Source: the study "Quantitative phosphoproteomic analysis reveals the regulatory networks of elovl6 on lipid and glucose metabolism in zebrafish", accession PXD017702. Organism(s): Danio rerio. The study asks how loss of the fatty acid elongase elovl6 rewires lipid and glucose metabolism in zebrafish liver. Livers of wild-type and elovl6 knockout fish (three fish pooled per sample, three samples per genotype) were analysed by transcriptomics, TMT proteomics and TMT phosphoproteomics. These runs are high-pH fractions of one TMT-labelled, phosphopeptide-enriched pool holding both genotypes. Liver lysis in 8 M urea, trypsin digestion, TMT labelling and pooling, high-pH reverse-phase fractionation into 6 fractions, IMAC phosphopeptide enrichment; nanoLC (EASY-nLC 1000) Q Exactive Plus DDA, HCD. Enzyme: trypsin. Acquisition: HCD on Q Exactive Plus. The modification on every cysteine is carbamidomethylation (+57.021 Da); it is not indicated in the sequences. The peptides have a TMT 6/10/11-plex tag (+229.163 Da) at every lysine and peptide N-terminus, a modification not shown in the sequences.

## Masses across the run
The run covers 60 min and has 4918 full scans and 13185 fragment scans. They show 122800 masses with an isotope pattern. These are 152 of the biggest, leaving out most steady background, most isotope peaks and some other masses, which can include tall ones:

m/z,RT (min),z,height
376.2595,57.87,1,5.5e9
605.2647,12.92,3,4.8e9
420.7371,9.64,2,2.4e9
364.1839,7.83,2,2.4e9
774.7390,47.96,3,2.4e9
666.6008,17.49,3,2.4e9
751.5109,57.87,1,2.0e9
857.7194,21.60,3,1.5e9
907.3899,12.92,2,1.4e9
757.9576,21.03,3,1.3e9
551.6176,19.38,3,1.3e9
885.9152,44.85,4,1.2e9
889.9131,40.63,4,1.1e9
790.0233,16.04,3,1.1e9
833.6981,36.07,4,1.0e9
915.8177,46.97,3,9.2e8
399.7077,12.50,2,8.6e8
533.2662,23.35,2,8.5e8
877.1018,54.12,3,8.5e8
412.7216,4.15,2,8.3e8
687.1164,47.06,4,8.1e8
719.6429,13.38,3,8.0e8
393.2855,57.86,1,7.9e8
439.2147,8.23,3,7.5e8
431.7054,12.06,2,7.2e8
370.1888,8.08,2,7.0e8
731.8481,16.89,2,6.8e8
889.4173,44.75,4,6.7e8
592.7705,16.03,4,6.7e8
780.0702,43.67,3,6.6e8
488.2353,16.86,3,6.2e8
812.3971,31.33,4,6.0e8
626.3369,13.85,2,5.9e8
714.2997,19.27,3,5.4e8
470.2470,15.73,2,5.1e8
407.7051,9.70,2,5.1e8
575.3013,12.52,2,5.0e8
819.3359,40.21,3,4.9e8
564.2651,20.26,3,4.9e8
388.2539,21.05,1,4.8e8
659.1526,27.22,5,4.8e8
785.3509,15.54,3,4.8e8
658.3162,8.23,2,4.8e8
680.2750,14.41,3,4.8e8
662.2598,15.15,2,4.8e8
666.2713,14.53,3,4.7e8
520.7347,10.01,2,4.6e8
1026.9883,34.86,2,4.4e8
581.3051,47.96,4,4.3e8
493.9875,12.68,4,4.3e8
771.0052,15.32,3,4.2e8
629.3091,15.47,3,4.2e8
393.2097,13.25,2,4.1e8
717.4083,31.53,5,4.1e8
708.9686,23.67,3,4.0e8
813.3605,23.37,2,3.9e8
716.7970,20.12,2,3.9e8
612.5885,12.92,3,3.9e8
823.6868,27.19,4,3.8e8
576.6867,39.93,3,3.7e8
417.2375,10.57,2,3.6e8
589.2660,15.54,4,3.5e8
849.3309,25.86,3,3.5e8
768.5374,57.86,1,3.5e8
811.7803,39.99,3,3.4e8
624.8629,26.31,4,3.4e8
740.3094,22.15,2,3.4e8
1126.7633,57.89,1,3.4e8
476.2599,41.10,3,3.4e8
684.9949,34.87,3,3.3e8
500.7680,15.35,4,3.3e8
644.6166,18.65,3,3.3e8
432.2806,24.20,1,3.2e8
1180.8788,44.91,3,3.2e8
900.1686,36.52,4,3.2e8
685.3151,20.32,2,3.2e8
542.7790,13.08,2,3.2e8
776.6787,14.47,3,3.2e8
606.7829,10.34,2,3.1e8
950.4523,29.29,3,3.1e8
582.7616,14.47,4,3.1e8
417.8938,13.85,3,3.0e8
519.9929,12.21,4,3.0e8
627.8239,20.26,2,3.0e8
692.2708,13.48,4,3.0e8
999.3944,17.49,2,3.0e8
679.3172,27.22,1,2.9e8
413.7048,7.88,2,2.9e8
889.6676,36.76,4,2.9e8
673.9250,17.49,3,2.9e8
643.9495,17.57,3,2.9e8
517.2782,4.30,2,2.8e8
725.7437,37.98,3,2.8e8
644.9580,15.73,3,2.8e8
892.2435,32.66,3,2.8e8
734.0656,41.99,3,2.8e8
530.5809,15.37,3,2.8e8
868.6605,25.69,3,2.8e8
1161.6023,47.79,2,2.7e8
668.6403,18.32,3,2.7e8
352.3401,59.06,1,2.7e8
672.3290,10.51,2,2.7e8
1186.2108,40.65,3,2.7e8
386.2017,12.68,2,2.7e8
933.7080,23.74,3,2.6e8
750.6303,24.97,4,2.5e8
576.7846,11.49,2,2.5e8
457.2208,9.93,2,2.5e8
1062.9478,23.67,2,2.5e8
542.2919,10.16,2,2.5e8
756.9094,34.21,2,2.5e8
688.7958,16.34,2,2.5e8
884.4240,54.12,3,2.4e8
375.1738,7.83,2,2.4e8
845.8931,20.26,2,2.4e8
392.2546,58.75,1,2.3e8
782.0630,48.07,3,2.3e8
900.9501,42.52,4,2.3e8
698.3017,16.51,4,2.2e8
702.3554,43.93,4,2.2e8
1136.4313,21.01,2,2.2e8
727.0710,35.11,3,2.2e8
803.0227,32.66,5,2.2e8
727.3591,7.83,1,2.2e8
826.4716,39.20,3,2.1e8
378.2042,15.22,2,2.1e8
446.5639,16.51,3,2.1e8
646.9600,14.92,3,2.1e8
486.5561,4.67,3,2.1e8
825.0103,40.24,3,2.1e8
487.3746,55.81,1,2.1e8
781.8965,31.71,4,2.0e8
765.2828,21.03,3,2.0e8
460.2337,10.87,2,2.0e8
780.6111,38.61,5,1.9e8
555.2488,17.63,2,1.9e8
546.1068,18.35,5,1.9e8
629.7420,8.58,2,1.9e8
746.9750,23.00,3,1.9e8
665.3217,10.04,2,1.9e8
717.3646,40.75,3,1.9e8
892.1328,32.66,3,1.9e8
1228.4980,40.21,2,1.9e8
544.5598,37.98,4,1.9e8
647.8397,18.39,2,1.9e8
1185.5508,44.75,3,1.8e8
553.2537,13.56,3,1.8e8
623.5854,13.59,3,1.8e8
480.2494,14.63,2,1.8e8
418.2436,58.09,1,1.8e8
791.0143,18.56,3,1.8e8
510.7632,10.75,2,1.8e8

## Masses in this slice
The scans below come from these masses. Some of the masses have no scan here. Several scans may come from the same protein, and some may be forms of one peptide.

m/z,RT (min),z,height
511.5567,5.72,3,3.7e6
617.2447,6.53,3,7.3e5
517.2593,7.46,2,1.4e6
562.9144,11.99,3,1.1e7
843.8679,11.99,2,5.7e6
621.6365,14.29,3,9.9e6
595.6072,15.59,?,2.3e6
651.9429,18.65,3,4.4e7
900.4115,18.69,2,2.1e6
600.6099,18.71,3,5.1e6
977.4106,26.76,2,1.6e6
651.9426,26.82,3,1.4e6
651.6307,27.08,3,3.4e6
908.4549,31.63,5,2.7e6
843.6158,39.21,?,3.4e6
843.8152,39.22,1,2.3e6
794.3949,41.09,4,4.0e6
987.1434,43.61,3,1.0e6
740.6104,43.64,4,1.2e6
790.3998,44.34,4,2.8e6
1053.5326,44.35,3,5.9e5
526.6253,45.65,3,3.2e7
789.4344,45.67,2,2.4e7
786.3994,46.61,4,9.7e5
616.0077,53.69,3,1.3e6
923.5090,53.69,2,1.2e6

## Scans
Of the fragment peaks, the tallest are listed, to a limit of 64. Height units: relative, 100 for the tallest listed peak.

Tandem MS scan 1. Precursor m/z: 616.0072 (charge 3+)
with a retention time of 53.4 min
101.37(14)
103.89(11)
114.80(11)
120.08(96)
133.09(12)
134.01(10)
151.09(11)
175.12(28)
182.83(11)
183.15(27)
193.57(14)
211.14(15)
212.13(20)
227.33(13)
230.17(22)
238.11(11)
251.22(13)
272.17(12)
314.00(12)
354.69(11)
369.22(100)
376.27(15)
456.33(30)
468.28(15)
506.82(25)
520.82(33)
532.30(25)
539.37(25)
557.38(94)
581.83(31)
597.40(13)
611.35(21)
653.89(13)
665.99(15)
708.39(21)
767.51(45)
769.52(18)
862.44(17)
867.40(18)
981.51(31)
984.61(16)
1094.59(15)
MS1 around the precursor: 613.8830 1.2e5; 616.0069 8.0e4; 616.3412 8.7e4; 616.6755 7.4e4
Ions assigned: {"y1 +R": 175.12, "y2 +P": 272.17, "y3 +P": 369.22, "y5 +LE": 611.35, "y6 +P": 708.39, "b2 +LI": 456.33, "b3 +T": 557.38, "b5 +PL": 767.51, "y9-H3PO4": 981.51, "y10-H3PO4": 1094.59, "b3-H2O": 539.37, "internal PL-CO": 183.15, "internal PL": 211.14, "Imm-F": 120.08, "tag ion": 230.17}
Sequences that fit:
1. LITPLFS[+79.9663]GPLEPPR (99%)

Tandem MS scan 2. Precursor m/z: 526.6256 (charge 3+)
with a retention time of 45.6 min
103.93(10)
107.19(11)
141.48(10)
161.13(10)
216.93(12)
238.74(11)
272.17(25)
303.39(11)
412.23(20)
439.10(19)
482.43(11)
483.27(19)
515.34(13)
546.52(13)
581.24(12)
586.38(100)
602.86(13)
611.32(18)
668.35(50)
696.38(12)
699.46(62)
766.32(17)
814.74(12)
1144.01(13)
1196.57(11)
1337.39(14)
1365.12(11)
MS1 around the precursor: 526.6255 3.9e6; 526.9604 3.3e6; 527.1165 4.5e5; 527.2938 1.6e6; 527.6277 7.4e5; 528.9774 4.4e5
Ions assigned: {"y2 +PR": 272.17, "y5 +AAS[+79.9663]": 581.24, "y8 +GGA": 766.32, "b3 +AIT": 515.34, "b4 +A": 586.38, "b5 +L": 699.46, "y4-H3PO4": 412.23, "y5-H3PO4": 483.27, "y7-H3PO4": 611.32, "y8-H3PO4": 668.35}
Sequences that fit:
1. AITALLGGAAAS[+79.9663]PR (99%)

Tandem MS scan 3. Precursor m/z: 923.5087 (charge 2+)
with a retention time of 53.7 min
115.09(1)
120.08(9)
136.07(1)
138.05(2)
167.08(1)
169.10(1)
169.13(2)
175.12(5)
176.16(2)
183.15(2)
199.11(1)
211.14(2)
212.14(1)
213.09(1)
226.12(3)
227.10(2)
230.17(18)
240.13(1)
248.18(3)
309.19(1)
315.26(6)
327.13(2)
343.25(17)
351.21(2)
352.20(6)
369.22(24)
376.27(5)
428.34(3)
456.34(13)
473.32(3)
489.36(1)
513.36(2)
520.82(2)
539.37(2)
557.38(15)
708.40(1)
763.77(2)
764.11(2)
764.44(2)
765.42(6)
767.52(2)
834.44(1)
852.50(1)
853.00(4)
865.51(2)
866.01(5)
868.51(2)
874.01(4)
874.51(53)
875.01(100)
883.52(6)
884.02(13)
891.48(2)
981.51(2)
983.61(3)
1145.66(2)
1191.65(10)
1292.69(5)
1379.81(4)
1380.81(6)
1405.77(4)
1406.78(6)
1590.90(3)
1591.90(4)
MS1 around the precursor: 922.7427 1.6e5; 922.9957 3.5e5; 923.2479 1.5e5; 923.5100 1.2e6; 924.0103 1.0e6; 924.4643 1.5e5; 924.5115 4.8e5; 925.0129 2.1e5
Same neutral mass as scan 1, at another charge and at about the same time. Recurring here: that scan's b2, b3, b5, y1, y3 and y6.
Ions assigned: {"y1 +R": 175.12, "y3 +PP": 369.22, "y6 +PLE": 708.40, "y7 +G": 765.42, "b1 +L": 343.25, "b2 +I": 456.34, "b3 +T": 557.38, "b5 +PL": 767.52, "y3-H2O": 351.21, "y3-NH3": 352.20, "y8-H3PO4": 834.44, "y9-H3PO4": 981.51, "y11-H3PO4": 1191.65, "y12-H3PO4": 1292.69, "y13-H3PO4": 1405.77, "b3-H2O": 539.37, "b7-H3PO4": 983.61, "b11-H3PO4": 1379.81, "a1": 315.26, "a2": 428.34, "parent-H3PO4²⁺": 874.51, "internal PL-CO": 183.15, "internal TP": 199.11, "internal PL": 211.14, "internal EP": 227.10, "Imm-F": 120.08, "tag ion": 230.17, "parent-H3PO4²⁺ M+1": 875.01, "b11-H3PO4 M+1": 1380.81, "y13-H3PO4 M+1": 1406.78}
Sequences that fit:
1. LITPLFS[+79.9663]GPLEPPR (99%)

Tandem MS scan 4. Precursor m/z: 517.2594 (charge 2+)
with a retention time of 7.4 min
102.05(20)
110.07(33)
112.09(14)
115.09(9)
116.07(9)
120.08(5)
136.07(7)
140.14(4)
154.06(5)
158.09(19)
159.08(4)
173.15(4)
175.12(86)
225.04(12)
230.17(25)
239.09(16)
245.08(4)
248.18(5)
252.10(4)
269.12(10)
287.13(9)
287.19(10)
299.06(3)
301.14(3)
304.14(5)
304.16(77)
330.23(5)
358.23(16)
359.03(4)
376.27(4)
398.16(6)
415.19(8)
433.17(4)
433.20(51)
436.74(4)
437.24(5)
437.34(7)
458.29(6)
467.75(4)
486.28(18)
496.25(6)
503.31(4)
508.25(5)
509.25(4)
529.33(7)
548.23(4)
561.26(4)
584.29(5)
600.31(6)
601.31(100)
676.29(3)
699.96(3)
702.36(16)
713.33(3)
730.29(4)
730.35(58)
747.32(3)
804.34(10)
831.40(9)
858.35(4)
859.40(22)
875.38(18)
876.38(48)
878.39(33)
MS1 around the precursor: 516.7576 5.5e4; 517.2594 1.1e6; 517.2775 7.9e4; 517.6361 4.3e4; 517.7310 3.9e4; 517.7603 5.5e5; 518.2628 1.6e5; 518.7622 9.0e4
Ions assigned: {"y1 +R": 175.12, "y2 +E": 304.16, "y3 +E": 433.20, "y4 +D": 548.23, "y5 +Q": 676.29, "y6 +A": 747.32, "b1 +G": 287.19, "b2 +A": 358.23, "b3 +Q": 486.28, "b4 +D": 601.31, "b5 +E": 730.35, "b6 +E": 859.40, "y1-NH3": 158.09, "y2-NH3": 287.13, "y3-H2O": 415.19, "y6-NH3": 730.29, "b4-NH3": 584.29, "b5-NH3": 713.33, "a2": 330.23, "a3": 458.29, "a5": 702.36, "a6": 831.40, "parent-H2O²⁺": 508.25, "internal DE": 245.08, "Imm-E": 102.05, "Imm-R-NH3": 112.09, "tag ion": 230.17}
Sequences that fit:
1. GAQDEER (99%)

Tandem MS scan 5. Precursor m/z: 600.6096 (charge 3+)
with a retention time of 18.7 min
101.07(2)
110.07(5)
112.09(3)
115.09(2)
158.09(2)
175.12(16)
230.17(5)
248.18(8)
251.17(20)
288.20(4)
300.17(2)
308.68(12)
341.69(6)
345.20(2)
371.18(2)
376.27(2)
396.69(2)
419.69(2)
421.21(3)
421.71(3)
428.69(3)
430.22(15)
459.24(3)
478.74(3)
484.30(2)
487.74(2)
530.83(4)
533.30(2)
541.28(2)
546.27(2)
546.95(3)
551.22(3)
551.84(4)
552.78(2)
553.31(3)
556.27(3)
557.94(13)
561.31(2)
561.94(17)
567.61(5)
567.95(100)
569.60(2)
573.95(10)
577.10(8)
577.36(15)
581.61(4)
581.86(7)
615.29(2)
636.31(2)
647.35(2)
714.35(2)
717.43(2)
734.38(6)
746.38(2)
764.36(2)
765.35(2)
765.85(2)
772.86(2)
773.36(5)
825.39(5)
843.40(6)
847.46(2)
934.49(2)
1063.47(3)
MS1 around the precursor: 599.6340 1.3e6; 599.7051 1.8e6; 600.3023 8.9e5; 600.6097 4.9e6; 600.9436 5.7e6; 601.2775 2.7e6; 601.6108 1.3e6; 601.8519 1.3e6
Ions assigned: {"y1 +R": 175.12, "y2 +L": 288.20, "y4²⁺ +GR": 251.17, "y5²⁺ +D": 308.68, "y7²⁺ +QD": 430.22, "y8²⁺ +D": 487.74, "b1 +D": 345.20, "b2 +N": 459.24, "b3 +S": 546.27, "y1-NH3": 158.09, "y4-NH3": 484.30, "y5-NH3²⁺": 300.17, "y6-NH3": 714.35, "y7-H2O²⁺": 421.21, "y7-NH3²⁺": 421.71, "b4-H3PO4": 615.29, "b6-H3PO4": 843.40, "b12-H3PO4²⁺": 764.36, "parent-H3PO4³⁺": 567.95, "Imm-Q": 101.07, "Imm-R-NH3": 112.09, "tag ion": 230.17}
Sequences that fit:
1. DNSS[+79.9663]LDQDDGRLR (95%)

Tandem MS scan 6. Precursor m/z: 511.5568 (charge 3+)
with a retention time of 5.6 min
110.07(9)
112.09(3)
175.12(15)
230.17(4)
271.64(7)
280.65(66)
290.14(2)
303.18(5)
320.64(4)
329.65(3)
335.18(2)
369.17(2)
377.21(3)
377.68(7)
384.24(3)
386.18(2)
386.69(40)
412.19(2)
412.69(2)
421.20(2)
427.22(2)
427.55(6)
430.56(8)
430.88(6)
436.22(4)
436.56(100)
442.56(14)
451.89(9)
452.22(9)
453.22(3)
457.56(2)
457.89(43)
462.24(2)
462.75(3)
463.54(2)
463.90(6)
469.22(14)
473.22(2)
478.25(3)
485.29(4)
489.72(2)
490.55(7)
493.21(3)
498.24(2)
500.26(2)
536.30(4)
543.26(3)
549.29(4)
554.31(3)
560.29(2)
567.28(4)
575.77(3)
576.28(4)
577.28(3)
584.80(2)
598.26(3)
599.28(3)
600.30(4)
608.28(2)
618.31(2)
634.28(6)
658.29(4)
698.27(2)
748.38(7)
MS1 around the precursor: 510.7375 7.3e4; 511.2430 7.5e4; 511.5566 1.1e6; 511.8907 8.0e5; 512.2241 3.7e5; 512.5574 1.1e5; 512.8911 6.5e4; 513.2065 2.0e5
Ions assigned: none made
Sequences that fit: no peptide assigned

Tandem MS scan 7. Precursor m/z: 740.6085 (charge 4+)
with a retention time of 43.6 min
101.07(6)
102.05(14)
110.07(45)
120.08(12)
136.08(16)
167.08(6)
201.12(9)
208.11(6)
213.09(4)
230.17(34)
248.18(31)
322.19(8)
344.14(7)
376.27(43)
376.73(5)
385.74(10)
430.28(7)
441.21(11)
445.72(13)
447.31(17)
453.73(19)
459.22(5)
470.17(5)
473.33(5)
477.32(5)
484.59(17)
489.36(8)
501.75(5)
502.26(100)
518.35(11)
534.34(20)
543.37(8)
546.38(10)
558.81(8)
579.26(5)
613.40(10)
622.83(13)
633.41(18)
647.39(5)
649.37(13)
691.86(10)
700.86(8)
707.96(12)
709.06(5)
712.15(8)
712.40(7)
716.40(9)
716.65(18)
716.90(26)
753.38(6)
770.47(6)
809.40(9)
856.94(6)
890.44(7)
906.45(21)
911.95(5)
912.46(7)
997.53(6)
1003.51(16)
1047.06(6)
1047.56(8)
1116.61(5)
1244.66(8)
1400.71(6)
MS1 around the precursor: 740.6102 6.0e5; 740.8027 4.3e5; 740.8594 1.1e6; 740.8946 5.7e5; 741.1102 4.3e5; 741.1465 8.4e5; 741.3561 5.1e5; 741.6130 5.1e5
Ions assigned: {"y1 +K": 376.27, "y2 +T": 477.32, "y3 +G": 534.34, "y4 +D": 649.37, "y5 +C": 809.40, "y6 +P": 906.45, "y6²⁺": 453.73, "b5": 753.38, "b6 +H": 890.44, "b6²⁺": 445.72, "b8 +LL": 1116.61, "b8²⁺": 558.81, "b9 +Q": 1244.66, "b9²⁺": 622.83, "b11-H3PO4": 1400.71, "b11-H3PO4²⁺": 700.86, "internal PPYT": 459.22, "internal PPCD": 470.17, "Imm-Q": 101.07, "Imm-H": 110.07, "Imm-F": 120.08, "Imm-Y": 136.08, "tag ion": 230.17}
Sequences that fit:
1. MGFTSHLLQSS[+79.9663]PPYTPPCDGTK (75%)
2. MGFTSHLLQS[+79.9663]SPPYTPPCDGTK (20%)
Localization is not certain.

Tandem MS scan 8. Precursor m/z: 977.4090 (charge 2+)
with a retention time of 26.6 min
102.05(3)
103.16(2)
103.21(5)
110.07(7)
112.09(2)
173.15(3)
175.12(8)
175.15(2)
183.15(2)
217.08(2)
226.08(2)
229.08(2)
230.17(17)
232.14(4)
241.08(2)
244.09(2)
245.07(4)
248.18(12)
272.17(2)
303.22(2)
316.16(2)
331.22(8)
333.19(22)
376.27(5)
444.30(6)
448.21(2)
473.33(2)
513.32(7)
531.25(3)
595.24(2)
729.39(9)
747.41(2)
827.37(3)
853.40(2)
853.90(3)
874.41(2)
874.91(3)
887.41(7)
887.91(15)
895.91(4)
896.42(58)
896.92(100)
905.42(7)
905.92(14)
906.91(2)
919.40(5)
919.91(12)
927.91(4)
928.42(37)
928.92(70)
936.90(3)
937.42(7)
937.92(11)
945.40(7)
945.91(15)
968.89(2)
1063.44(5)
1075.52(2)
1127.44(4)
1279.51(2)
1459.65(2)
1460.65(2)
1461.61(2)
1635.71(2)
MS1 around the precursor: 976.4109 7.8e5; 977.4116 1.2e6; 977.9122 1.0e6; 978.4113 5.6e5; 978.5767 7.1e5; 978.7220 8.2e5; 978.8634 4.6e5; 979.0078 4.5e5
Ions assigned: {"y1 +R": 175.12, "y2 +G": 232.14, "y3 +T": 333.19, "y4 +D": 448.21, "y5 +M[+15.9949]": 595.24, "y10": 1127.44, "b1 +T": 331.22, "b2 +L": 444.30, "b5 +S[+79.9663]TD": 827.37, "y3-NH3": 316.16, "y5-CH4SO": 531.25, "y10-CH4SO": 1063.44, "y12-CH4SO": 1279.51, "b3-H3PO4": 513.32, "b5-H3PO4": 729.39, "b8-H3PO4": 1075.52, "a1": 303.22, "parent-H3PO4²⁺": 928.42, "parent-CH4SO²⁺": 945.40, "parent-NH3²⁺": 968.89, "Imm-E": 102.05, "Imm-R-NH3": 112.09, "tag ion": 230.17, "parent-H3PO4²⁺ M+1": 928.92, "parent-CH4SO²⁺ M+1": 945.91}
Sequences that fit:
1. TLS[+79.9663]TDMSQGEM[+15.9949]DTGR (85%)
2. TLST[+79.9663]DMSQGEM[+15.9949]DTGR (10%)
Localization is not certain.

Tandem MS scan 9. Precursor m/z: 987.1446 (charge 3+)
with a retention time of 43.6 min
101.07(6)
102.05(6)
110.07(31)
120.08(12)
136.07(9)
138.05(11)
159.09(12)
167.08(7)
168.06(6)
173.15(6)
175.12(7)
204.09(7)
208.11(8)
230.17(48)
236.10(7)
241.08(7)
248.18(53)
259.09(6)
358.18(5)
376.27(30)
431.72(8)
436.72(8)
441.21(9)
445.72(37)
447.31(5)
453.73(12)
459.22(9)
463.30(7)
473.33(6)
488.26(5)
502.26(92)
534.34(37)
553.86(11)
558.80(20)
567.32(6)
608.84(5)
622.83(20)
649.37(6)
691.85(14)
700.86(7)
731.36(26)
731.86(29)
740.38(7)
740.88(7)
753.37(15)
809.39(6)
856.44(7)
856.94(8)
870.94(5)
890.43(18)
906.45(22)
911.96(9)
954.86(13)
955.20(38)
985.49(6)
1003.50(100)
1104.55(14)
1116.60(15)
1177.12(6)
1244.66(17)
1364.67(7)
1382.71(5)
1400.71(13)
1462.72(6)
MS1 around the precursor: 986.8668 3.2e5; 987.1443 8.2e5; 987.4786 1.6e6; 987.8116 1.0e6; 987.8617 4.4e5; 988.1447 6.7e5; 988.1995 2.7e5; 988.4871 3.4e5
Ions assigned: {"y1 +K": 376.27, "y3 +GT": 534.34, "y4 +D": 649.37, "y5 +C": 809.39, "y6 +P": 906.45, "y6²⁺": 453.73, "y8 +TP": 1104.55, "y10 +PY": 1364.67, "y11²⁺ +P": 731.36, "b5": 753.37, "b6 +H": 890.43, "b6²⁺": 445.72, "b8 +LL": 1116.60, "b8²⁺": 558.80, "b9 +Q": 1244.66, "b9²⁺": 622.83, "y7-H2O": 985.49, "b6-H2O²⁺": 436.72, "b11-H3PO4": 1400.71, "b11-H3PO4²⁺": 700.86, "internal PPY": 358.18, "internal PPYT": 459.22, "Imm-Q": 101.07, "Imm-H": 110.07, "Imm-F": 120.08, "Imm-Y": 136.07, "tag ion": 230.17, "y11²⁺ M+1": 731.86}
Sequences that fit:
1. MGFTSHLLQSS[+79.9663]PPYTPPCDGTK (80%)
2. MGFTSHLLQS[+79.9663]SPPYTPPCDGTK (20%)
Localization is not certain.

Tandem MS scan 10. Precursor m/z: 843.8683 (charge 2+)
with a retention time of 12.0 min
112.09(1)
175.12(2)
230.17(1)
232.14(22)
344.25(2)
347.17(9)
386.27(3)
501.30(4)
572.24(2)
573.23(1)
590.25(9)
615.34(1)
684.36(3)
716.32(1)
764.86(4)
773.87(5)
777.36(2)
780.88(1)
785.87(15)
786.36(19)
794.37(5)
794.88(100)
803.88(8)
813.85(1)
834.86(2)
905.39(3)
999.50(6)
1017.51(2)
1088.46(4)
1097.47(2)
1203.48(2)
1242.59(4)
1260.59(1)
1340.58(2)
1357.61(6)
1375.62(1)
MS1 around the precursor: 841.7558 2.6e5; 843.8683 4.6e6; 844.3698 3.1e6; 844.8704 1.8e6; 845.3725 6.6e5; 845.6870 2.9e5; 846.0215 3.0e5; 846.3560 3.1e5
Ions assigned: {"y1 +R": 175.12, "y2 +G": 232.14, "y3 +D": 347.17, "y5 +QD": 590.25, "y8 +SLD": 905.39, "b1 +R": 386.27, "b2 +D": 501.30, "b3 +N": 615.34, "b7": 1097.47, "y5-H2O": 572.24, "y5-NH3": 573.23, "y10-H3PO4": 1088.46, "y11-H3PO4": 1203.48, "b4-H3PO4": 684.36, "b7-H3PO4": 999.50, "b9-H3PO4": 1242.59, "b10-H3PO4": 1357.61, "parent-H3PO4²⁺": 794.88, "parent-H2O²⁺": 834.86, "Imm-R-NH3": 112.09, "tag ion": 230.17}
Sequences that fit:
1. RDNS[+79.9663]SLDQDDGR (98%)

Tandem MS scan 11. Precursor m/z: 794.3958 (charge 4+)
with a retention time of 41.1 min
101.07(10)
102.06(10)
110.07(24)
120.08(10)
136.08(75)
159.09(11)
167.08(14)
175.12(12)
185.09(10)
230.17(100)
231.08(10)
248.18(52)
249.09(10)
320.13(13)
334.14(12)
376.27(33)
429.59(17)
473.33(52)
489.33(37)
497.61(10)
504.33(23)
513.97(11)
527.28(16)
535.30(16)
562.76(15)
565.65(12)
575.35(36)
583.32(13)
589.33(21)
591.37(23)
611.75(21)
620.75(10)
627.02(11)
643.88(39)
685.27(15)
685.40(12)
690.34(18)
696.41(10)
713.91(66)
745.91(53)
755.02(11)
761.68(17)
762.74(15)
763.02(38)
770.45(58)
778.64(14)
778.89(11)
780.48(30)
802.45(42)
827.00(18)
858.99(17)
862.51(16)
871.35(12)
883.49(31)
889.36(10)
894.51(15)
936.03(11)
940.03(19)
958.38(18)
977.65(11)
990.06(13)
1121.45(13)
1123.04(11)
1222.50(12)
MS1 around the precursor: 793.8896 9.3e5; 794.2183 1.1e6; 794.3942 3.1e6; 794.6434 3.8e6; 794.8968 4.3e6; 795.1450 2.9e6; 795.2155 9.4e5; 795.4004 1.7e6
Ions assigned: {"y1 +K": 376.27, "y2 +P": 473.33, "y4 +FK": 977.65, "y4²⁺": 489.33, "y6²⁺ +GD": 575.35, "y7²⁺ +H": 643.88, "y7³⁺": 429.59, "y9²⁺ +GM[+15.9949]": 745.91, "y9³⁺": 497.61, "y10²⁺ +I": 802.45, "y10³⁺": 535.30, "y11²⁺ +I": 858.99, "y12²⁺ +A": 894.51, "y16³⁺": 762.74, "b5": 889.36, "y9-CH4SO²⁺": 713.91, "y10-CH4SO²⁺": 770.45, "y11-CH4SO²⁺": 827.00, "y12-CH4SO²⁺": 862.51, "b3-H3PO4": 527.28, "b4-H3PO4": 690.34, "b5-H2O": 871.35, "b6-H2O": 958.38, "b7-H2O": 1121.45, "b8-H2O": 1222.50, "internal TM[+15.9949]-H2O": 231.08, "internal TM[+15.9949]": 249.09, "internal TM[+15.9949]A": 320.13, "Imm-H": 110.07, "Imm-F": 120.08, "Imm-Y": 136.08, "tag ion": 230.17}
Sequences that fit:
1. NNS[+79.9663]YTSYTM[+15.9949]AIIGM[+15.9949]HGDFKPK (90%)
2. NNSY[+79.9663]TSYTM[+15.9949]AIIGM[+15.9949]HGDFKPK (10%)
Localization is not certain.

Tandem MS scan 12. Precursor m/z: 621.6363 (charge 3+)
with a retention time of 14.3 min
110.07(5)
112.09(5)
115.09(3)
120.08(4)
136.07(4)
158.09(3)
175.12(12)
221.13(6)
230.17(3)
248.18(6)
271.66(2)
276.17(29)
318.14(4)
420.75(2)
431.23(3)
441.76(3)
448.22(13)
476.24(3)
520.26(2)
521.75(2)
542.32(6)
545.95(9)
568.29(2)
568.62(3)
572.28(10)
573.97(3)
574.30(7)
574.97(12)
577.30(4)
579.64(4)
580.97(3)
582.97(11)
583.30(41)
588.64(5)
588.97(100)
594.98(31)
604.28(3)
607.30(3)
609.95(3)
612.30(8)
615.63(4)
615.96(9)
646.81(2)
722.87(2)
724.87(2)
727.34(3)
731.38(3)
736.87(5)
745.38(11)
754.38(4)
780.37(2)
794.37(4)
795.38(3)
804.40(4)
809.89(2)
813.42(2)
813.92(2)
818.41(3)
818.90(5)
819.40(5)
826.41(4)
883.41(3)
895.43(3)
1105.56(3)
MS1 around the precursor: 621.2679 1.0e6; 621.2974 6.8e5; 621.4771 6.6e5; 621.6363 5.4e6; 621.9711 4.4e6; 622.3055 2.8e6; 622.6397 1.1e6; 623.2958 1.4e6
Ions assigned: {"y1 +R": 175.12, "y2 +T": 276.17, "y5 +TTE": 607.30, "y7 +FE": 883.41, "y8²⁺ +R": 520.26, "y10²⁺ +PS": 612.30, "b11²⁺": 794.37, "y1-NH3": 158.09, "y11-H3PO4²⁺": 646.81, "y12-H3PO4²⁺": 724.87, "b3-H3PO4": 542.32, "b3-H3PO4²⁺": 271.66, "b6-H3PO4²⁺": 441.76, "b11-H3PO4²⁺": 745.38, "parent-H3PO4³⁺": 588.97, "parent-H2O³⁺": 615.63, "parent-NH3³⁺": 615.96, "Imm-R-NH3": 112.09, "Imm-F": 120.08, "tag ion": 230.17}
Sequences that fit:
1. SRS[+79.9663]PSRFETTETR (95%)

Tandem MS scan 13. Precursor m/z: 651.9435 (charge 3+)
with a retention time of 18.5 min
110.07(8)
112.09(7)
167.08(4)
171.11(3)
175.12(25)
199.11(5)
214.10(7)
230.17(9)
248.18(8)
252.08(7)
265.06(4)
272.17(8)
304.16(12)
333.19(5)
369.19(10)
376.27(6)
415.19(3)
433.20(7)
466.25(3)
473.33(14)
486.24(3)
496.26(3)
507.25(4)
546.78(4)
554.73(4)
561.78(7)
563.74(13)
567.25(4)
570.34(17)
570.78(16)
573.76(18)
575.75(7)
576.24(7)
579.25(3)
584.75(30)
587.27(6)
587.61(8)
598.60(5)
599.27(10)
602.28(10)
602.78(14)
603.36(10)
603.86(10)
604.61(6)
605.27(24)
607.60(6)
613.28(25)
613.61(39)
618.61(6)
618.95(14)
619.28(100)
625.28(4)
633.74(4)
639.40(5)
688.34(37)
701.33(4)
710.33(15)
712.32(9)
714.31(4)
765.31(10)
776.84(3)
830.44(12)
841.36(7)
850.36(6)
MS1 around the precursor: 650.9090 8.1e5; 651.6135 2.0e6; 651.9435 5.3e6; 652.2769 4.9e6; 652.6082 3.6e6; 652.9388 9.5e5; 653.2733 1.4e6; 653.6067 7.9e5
Ions assigned: {"y1 +R": 175.12, "y3 +TG": 333.19, "y5 +MD": 579.25, "y7 +GE": 765.31, "b6-CH4SO": 830.44, "parent-H3PO4³⁺": 619.28, "Imm-R-NH3": 112.09, "tag ion": 230.17}
Sequences that fit:
1. TLSTDM[+15.9949]S[+79.9663]QGEMDTGR (35%)
2. TLST[+79.9663]DM[+15.9949]SQGEMDTGR (25%)
3. TLS[+79.9663]TDM[+15.9949]SQGEMDTGR (20%)
4. T[+79.9663]LSTDM[+15.9949]SQGEMDTGR (5%)
Localization is not certain.

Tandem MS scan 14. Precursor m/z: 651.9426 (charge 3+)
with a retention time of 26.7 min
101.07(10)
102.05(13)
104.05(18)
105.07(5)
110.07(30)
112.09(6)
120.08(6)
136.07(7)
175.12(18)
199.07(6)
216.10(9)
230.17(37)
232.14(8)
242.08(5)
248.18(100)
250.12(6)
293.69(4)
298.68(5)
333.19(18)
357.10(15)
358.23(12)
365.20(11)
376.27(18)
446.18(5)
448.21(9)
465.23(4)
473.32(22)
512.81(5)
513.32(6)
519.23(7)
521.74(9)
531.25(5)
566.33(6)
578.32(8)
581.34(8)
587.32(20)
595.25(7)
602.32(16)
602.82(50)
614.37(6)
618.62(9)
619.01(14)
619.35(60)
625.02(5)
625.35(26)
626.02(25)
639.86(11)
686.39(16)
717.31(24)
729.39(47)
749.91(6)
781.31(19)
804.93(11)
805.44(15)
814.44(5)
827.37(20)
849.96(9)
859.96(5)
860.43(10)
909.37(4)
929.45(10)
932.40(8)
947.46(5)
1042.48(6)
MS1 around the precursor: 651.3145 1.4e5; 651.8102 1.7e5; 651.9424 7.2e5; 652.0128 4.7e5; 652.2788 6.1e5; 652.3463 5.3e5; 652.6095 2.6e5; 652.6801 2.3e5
The same neutral mass as scan 8, in a different charge state and at about the same time. Recurring here: that scan's b5, y1, y2, y3, y4 and y5.
Ions assigned: {"y1 +R": 175.12, "y2 +G": 232.14, "y3 +T": 333.19, "y4 +D": 448.21, "y5 +M[+15.9949]": 595.25, "y7 +GE": 781.31, "y8 +Q": 909.37, "b5": 827.37, "y4-NH3²⁺": 216.10, "y5-CH4SO": 531.25, "y7-CH4SO": 717.31, "y8-H2O²⁺": 446.18, "y9-CH4SO": 932.40, "b3-H3PO4": 513.32, "b4-H3PO4": 614.37, "b5-H3PO4": 729.39, "b6-H3PO4": 860.43, "b7-H3PO4": 947.46, "Imm-Q": 101.07, "Imm-E": 102.05, "Imm-M": 104.05, "Imm-R-NH3": 112.09, "tag ion": 230.17}
Sequences that fit:
1. TLS[+79.9663]TDMSQGEM[+15.9949]DTGR (70%)
2. T[+79.9663]LSTDMSQGEM[+15.9949]DTGR (20%)
3. TLST[+79.9663]DMSQGEM[+15.9949]DTGR (10%)
Localization is not certain.

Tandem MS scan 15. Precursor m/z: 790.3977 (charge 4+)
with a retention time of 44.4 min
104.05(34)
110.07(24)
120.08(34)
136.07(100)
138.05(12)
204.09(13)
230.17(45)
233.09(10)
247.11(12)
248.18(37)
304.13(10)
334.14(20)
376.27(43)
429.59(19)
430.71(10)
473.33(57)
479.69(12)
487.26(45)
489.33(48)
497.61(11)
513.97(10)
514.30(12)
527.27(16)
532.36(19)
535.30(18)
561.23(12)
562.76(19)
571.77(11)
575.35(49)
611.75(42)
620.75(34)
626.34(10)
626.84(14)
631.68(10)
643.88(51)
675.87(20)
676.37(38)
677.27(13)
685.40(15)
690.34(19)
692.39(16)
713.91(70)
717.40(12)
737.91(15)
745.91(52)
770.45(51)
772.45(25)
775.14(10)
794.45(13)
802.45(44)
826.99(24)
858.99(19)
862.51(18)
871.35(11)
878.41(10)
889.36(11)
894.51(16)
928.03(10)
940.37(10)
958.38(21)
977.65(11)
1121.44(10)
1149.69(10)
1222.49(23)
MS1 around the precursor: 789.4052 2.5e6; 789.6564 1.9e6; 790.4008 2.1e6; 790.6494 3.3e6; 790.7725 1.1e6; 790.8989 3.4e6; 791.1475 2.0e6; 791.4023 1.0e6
Relative to scan 11, the neutral mass is about 15.99 Da lighter. Recurring here: that scan's y7²⁺, y7³⁺, y9²⁺, y9³⁺, y10²⁺, y10³⁺, y11²⁺ and y12²⁺.
Ions assigned: {"y1 +K": 376.27, "y2 +P": 473.33, "y4 +FK": 977.65, "y4²⁺": 489.33, "y6 +GD": 1149.69, "y6²⁺": 575.35, "y7²⁺ +H": 643.88, "y7³⁺": 429.59, "y8²⁺ +M[+15.9949]": 717.40, "y9²⁺ +G": 745.91, "y9³⁺": 497.61, "y10²⁺ +I": 802.45, "y10³⁺": 535.30, "y11²⁺ +I": 858.99, "y12²⁺ +A": 894.51, "b5": 889.36, "y8-CH4SO²⁺": 685.40, "y9-CH4SO²⁺": 713.91, "y10-CH4SO²⁺": 770.45, "y11-CH4SO²⁺": 826.99, "y12-CH4SO²⁺": 862.51, "b3-H3PO4": 527.27, "b4-H3PO4": 690.34, "b5-H2O": 871.35, "b6-H3PO4": 878.41, "b6-H2O": 958.38, "b7-H2O": 1121.44, "b8-H2O": 1222.49, "internal TM": 233.09, "internal TMA": 304.13, "Imm-M": 104.05, "Imm-H": 110.07, "Imm-F": 120.08, "Imm-Y": 136.07, "tag ion": 230.17}
Sequences that fit:
1. NNS[+79.9663]YTSYTMAIIGM[+15.9949]HGDFKPK (98%)

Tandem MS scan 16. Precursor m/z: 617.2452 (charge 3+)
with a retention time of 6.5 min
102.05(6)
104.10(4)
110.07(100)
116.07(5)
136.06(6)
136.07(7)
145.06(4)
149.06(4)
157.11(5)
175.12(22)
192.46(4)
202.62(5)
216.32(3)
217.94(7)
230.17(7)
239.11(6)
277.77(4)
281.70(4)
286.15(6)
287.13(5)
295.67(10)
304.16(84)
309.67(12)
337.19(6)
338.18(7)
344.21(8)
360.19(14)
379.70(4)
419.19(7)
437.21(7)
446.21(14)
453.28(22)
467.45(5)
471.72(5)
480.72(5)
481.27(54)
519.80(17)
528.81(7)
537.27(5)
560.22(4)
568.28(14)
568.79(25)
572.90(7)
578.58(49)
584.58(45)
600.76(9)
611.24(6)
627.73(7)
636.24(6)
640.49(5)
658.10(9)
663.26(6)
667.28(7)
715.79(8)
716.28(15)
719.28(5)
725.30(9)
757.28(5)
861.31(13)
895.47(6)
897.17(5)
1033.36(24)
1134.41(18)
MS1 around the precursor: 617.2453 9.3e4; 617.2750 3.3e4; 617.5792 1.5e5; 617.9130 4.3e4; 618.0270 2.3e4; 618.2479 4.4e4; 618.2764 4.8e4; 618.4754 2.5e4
Ions assigned: {"y1 +R": 175.12, "y2 +E": 304.16, "y3 +D": 419.19, "y5 +ED": 663.26, "b1 +N": 344.21, "b2 +H": 481.27, "b3²⁺ +H": 309.67, "b4²⁺ +T": 360.19, "b6²⁺ +GD": 446.21, "y1-H2O": 157.11, "y2-H2O": 286.15, "y2-NH3": 287.13, "y7-H3PO4": 861.31, "y9-H3PO4": 1033.36, "y10-H3PO4": 1134.41, "y11-H3PO4²⁺": 636.24, "b5-H2O²⁺": 379.70, "b6-H2O²⁺": 437.21, "b7-H3PO4²⁺": 480.72, "b10-H3PO4²⁺": 667.28, "a2": 453.28, "parent-H3PO4³⁺": 584.58, "parent-H2O³⁺": 611.24, "internal HT": 239.11, "Imm-E": 102.05, "Imm-H": 110.07, "tag ion": 230.17}
Sequences that fit:
1. NHHTGDS[+79.9663]EEDDER (99%)

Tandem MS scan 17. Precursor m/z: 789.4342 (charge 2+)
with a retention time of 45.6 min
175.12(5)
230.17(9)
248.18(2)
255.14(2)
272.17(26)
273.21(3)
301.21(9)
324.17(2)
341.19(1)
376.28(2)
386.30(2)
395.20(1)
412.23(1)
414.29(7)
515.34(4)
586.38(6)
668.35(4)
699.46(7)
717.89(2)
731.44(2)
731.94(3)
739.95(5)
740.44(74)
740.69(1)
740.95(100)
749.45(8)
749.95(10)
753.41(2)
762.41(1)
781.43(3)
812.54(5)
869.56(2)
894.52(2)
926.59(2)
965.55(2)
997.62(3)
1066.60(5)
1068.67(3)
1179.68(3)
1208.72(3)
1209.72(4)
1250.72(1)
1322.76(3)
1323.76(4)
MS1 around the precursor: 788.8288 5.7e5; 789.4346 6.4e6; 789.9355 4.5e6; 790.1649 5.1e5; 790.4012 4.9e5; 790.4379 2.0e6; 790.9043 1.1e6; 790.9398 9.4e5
The same neutral mass as scan 2, in a different charge state and at about the same time. Shared peaks include scan 2's b3, b4, b5 and y2.
Ions assigned: {"y1 +R": 175.12, "y2 +P": 272.17, "b1 +A": 301.21, "b2 +I": 414.29, "b3 +T": 515.34, "b4 +A": 586.38, "b5 +L": 699.46, "b6 +L": 812.54, "b7 +G": 869.56, "b8 +G": 926.59, "b9 +A": 997.62, "b10 +A": 1068.67, "y2-NH3": 255.14, "y3-H3PO4": 341.19, "y4-H3PO4": 412.23, "y8-H3PO4": 668.35, "y9-H3PO4": 781.43, "y10-H3PO4": 894.52, "y11-H3PO4": 965.55, "y12-H3PO4": 1066.60, "y13-H3PO4": 1179.68, "b12-H3PO4": 1208.72, "a1": 273.21, "a2": 386.30, "parent-H3PO4²⁺": 740.44, "tag ion": 230.17, "parent-H3PO4²⁺ M+1": 740.95, "b12-H3PO4 M+1": 1209.72}
Sequences that fit:
1. AITALLGGAAAS[+79.9663]PR (99%)

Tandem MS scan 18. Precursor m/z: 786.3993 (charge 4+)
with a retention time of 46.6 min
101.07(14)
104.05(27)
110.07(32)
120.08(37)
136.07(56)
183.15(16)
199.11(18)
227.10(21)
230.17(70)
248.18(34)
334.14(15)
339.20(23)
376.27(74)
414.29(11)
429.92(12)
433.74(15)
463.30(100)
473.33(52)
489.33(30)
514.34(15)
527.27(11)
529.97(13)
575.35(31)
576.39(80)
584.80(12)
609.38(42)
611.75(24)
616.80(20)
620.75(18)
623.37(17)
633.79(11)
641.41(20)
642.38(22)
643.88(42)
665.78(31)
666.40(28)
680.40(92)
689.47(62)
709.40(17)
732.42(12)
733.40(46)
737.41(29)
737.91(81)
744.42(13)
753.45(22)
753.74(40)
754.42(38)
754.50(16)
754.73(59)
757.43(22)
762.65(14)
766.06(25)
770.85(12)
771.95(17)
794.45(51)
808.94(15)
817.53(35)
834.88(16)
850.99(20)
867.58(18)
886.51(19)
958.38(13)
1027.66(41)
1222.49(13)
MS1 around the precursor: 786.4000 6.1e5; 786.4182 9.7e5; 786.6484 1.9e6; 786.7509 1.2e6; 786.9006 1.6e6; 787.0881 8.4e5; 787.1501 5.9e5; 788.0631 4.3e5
Compared with scan 15, the neutral mass is about 15.99 Da lighter. The peaks in common include scan 15's y1, y2, y4²⁺, y6²⁺ and y7²⁺. Moved by the same mass, divided by the ion's charge: scan 15's y8²⁺ to 709.40, y9²⁺ to 737.91, y10²⁺ to 794.45, y10³⁺ to 529.97, y11²⁺ to 850.99.
Ions assigned: {"y1 +K": 376.27, "y2 +P": 473.33, "y4²⁺ +FK": 489.33, "y6²⁺ +GD": 575.35, "y7²⁺ +H": 643.88, "y8²⁺ +M": 709.40, "y9²⁺ +G": 737.91, "y10²⁺ +I": 794.45, "y10³⁺": 529.97, "y11²⁺ +I": 850.99, "y12²⁺ +A": 886.51, "b3-H2O": 527.27, "b6-H2O": 958.38, "b8-H2O": 1222.49, "Imm-M": 104.05, "Imm-H": 110.07, "Imm-F": 120.08, "Imm-Y": 136.07, "tag ion": 230.17}
Sequences that fit:
1. NNSY[+79.9663]TSYTMAIIGMHGDFKPK (90%)
2. NNS[+79.9663]YTSYTMAIIGMHGDFKPK (5%)
Localization is not certain.

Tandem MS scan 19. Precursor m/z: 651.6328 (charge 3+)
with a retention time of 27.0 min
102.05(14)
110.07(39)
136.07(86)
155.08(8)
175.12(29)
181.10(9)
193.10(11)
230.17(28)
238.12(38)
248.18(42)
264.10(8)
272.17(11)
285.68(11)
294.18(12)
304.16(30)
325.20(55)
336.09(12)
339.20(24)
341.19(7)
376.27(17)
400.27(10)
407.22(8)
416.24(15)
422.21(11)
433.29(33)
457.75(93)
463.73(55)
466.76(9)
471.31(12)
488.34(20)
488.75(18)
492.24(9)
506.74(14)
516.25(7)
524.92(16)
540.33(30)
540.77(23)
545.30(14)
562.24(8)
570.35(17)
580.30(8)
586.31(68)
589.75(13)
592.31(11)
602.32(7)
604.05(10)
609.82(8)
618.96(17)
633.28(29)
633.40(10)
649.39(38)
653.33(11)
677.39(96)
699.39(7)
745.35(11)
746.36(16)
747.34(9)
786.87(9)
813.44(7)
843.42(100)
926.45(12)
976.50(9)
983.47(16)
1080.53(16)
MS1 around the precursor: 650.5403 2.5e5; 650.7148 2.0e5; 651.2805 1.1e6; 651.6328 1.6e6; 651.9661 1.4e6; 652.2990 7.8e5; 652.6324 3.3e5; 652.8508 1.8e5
Ions assigned: {"y1 +R": 175.12, "y2 +E": 304.16, "y4 +EE": 562.24, "y5 +A": 633.28, "y6 +L": 746.36, "y7 +P": 843.42, "y7²⁺": 422.21, "y10²⁺ +PGT[+79.9663]": 589.75, "b2 +GL": 400.27, "b3 +A": 471.31, "y8-H3PO4": 926.45, "y8-H3PO4²⁺": 463.73, "y9-H3PO4": 983.47, "y9-H3PO4²⁺": 492.24, "y10-H3PO4": 1080.53, "y10-H3PO4²⁺": 540.77, "b4-H3PO4": 540.33, "b5-H3PO4": 677.39, "b5-H3PO4²⁺": 339.20, "b7-H3PO4²⁺": 416.24, "b8-H3PO4²⁺": 506.74, "parent-H3PO4³⁺": 618.96, "internal PG": 155.08, "internal PGT[+79.9663]": 336.09, "Imm-E": 102.05, "Imm-H": 110.07, "tag ion": 230.17}
Sequences that fit:
1. GLAS[+79.9663]HPGT[+79.9663]PLAEEER (90%)

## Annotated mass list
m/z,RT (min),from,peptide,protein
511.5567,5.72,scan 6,not assigned,-
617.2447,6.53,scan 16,NHHTGDS[+79.9663]EEDDER,nipbla
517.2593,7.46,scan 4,GAQDEER,nipbla
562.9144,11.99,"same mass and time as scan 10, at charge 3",RDNS[+79.9663]SLDQDDGR,r3hdm1
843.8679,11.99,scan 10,RDNS[+79.9663]SLDQDDGR,r3hdm1
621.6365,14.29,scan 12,SRS[+79.9663]PSRFETTETR,spen
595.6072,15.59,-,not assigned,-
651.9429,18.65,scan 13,TLSTDM[+15.9949]S[+79.9663]QGEMDTGR (site uncertain),r3hdm1
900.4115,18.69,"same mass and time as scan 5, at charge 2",DNSS[+79.9663]LDQDDGRLR,r3hdm1
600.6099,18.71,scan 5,DNSS[+79.9663]LDQDDGRLR,r3hdm1
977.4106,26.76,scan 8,TLS[+79.9663]TDMSQGEM[+15.9949]DTGR (site uncertain),r3hdm1
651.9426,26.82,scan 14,TLS[+79.9663]TDMSQGEM[+15.9949]DTGR (site uncertain),r3hdm1
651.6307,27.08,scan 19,GLAS[+79.9663]HPGT[+79.9663]PLAEEER,spen
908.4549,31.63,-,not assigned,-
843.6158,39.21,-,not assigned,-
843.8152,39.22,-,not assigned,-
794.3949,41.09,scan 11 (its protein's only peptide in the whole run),NNS[+79.9663]YTSYTM[+15.9949]AIIGM[+15.9949]HGDFKPK (site uncertain),slc20a1b (rests on one peptide)
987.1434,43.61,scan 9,MGFTSHLLQSS[+79.9663]PPYTPPCDGTK (site uncertain),nipbla
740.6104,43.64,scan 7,MGFTSHLLQSS[+79.9663]PPYTPPCDGTK (site uncertain),nipbla
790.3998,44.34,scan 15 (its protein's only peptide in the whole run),NNS[+79.9663]YTSYTMAIIGM[+15.9949]HGDFKPK,slc20a1b (rests on one peptide)
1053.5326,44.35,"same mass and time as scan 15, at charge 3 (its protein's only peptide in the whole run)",NNS[+79.9663]YTSYTMAIIGM[+15.9949]HGDFKPK,slc20a1b (rests on one peptide)
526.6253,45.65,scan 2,AITALLGGAAAS[+79.9663]PR,nipbla
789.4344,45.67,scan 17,AITALLGGAAAS[+79.9663]PR,nipbla
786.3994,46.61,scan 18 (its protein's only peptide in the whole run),NNSY[+79.9663]TSYTMAIIGMHGDFKPK (site uncertain),slc20a1b (rests on one peptide)
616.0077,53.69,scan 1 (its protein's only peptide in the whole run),LITPLFS[+79.9663]GPLEPPR,ldhbb (rests on one peptide)
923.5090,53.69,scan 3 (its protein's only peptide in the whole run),LITPLFS[+79.9663]GPLEPPR,ldhbb (rests on one peptide)

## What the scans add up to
- Scans 2, 4, 7, 9, 16 and 17: 4 peptides of Nipped-B-like protein A (nipbla, F5HSE3). These scans cover residues 235-256, 2044-2050 and 2224-2250 of its 2381 residues.
- Scans 5, 8, 10, 13 and 14: 3 peptides of R3H domain-containing protein 1 isoform X1 (r3hdm1, A0AC58IGU8). These scans cover residues 265-278 and 1018-1032 of its 1142 residues.
- Scans 12 and 19: 2 peptides of Msx2-interacting protein (spen, F1QMN6). These scans cover residues 241-253 and 1298-1312 of its 3476 residues.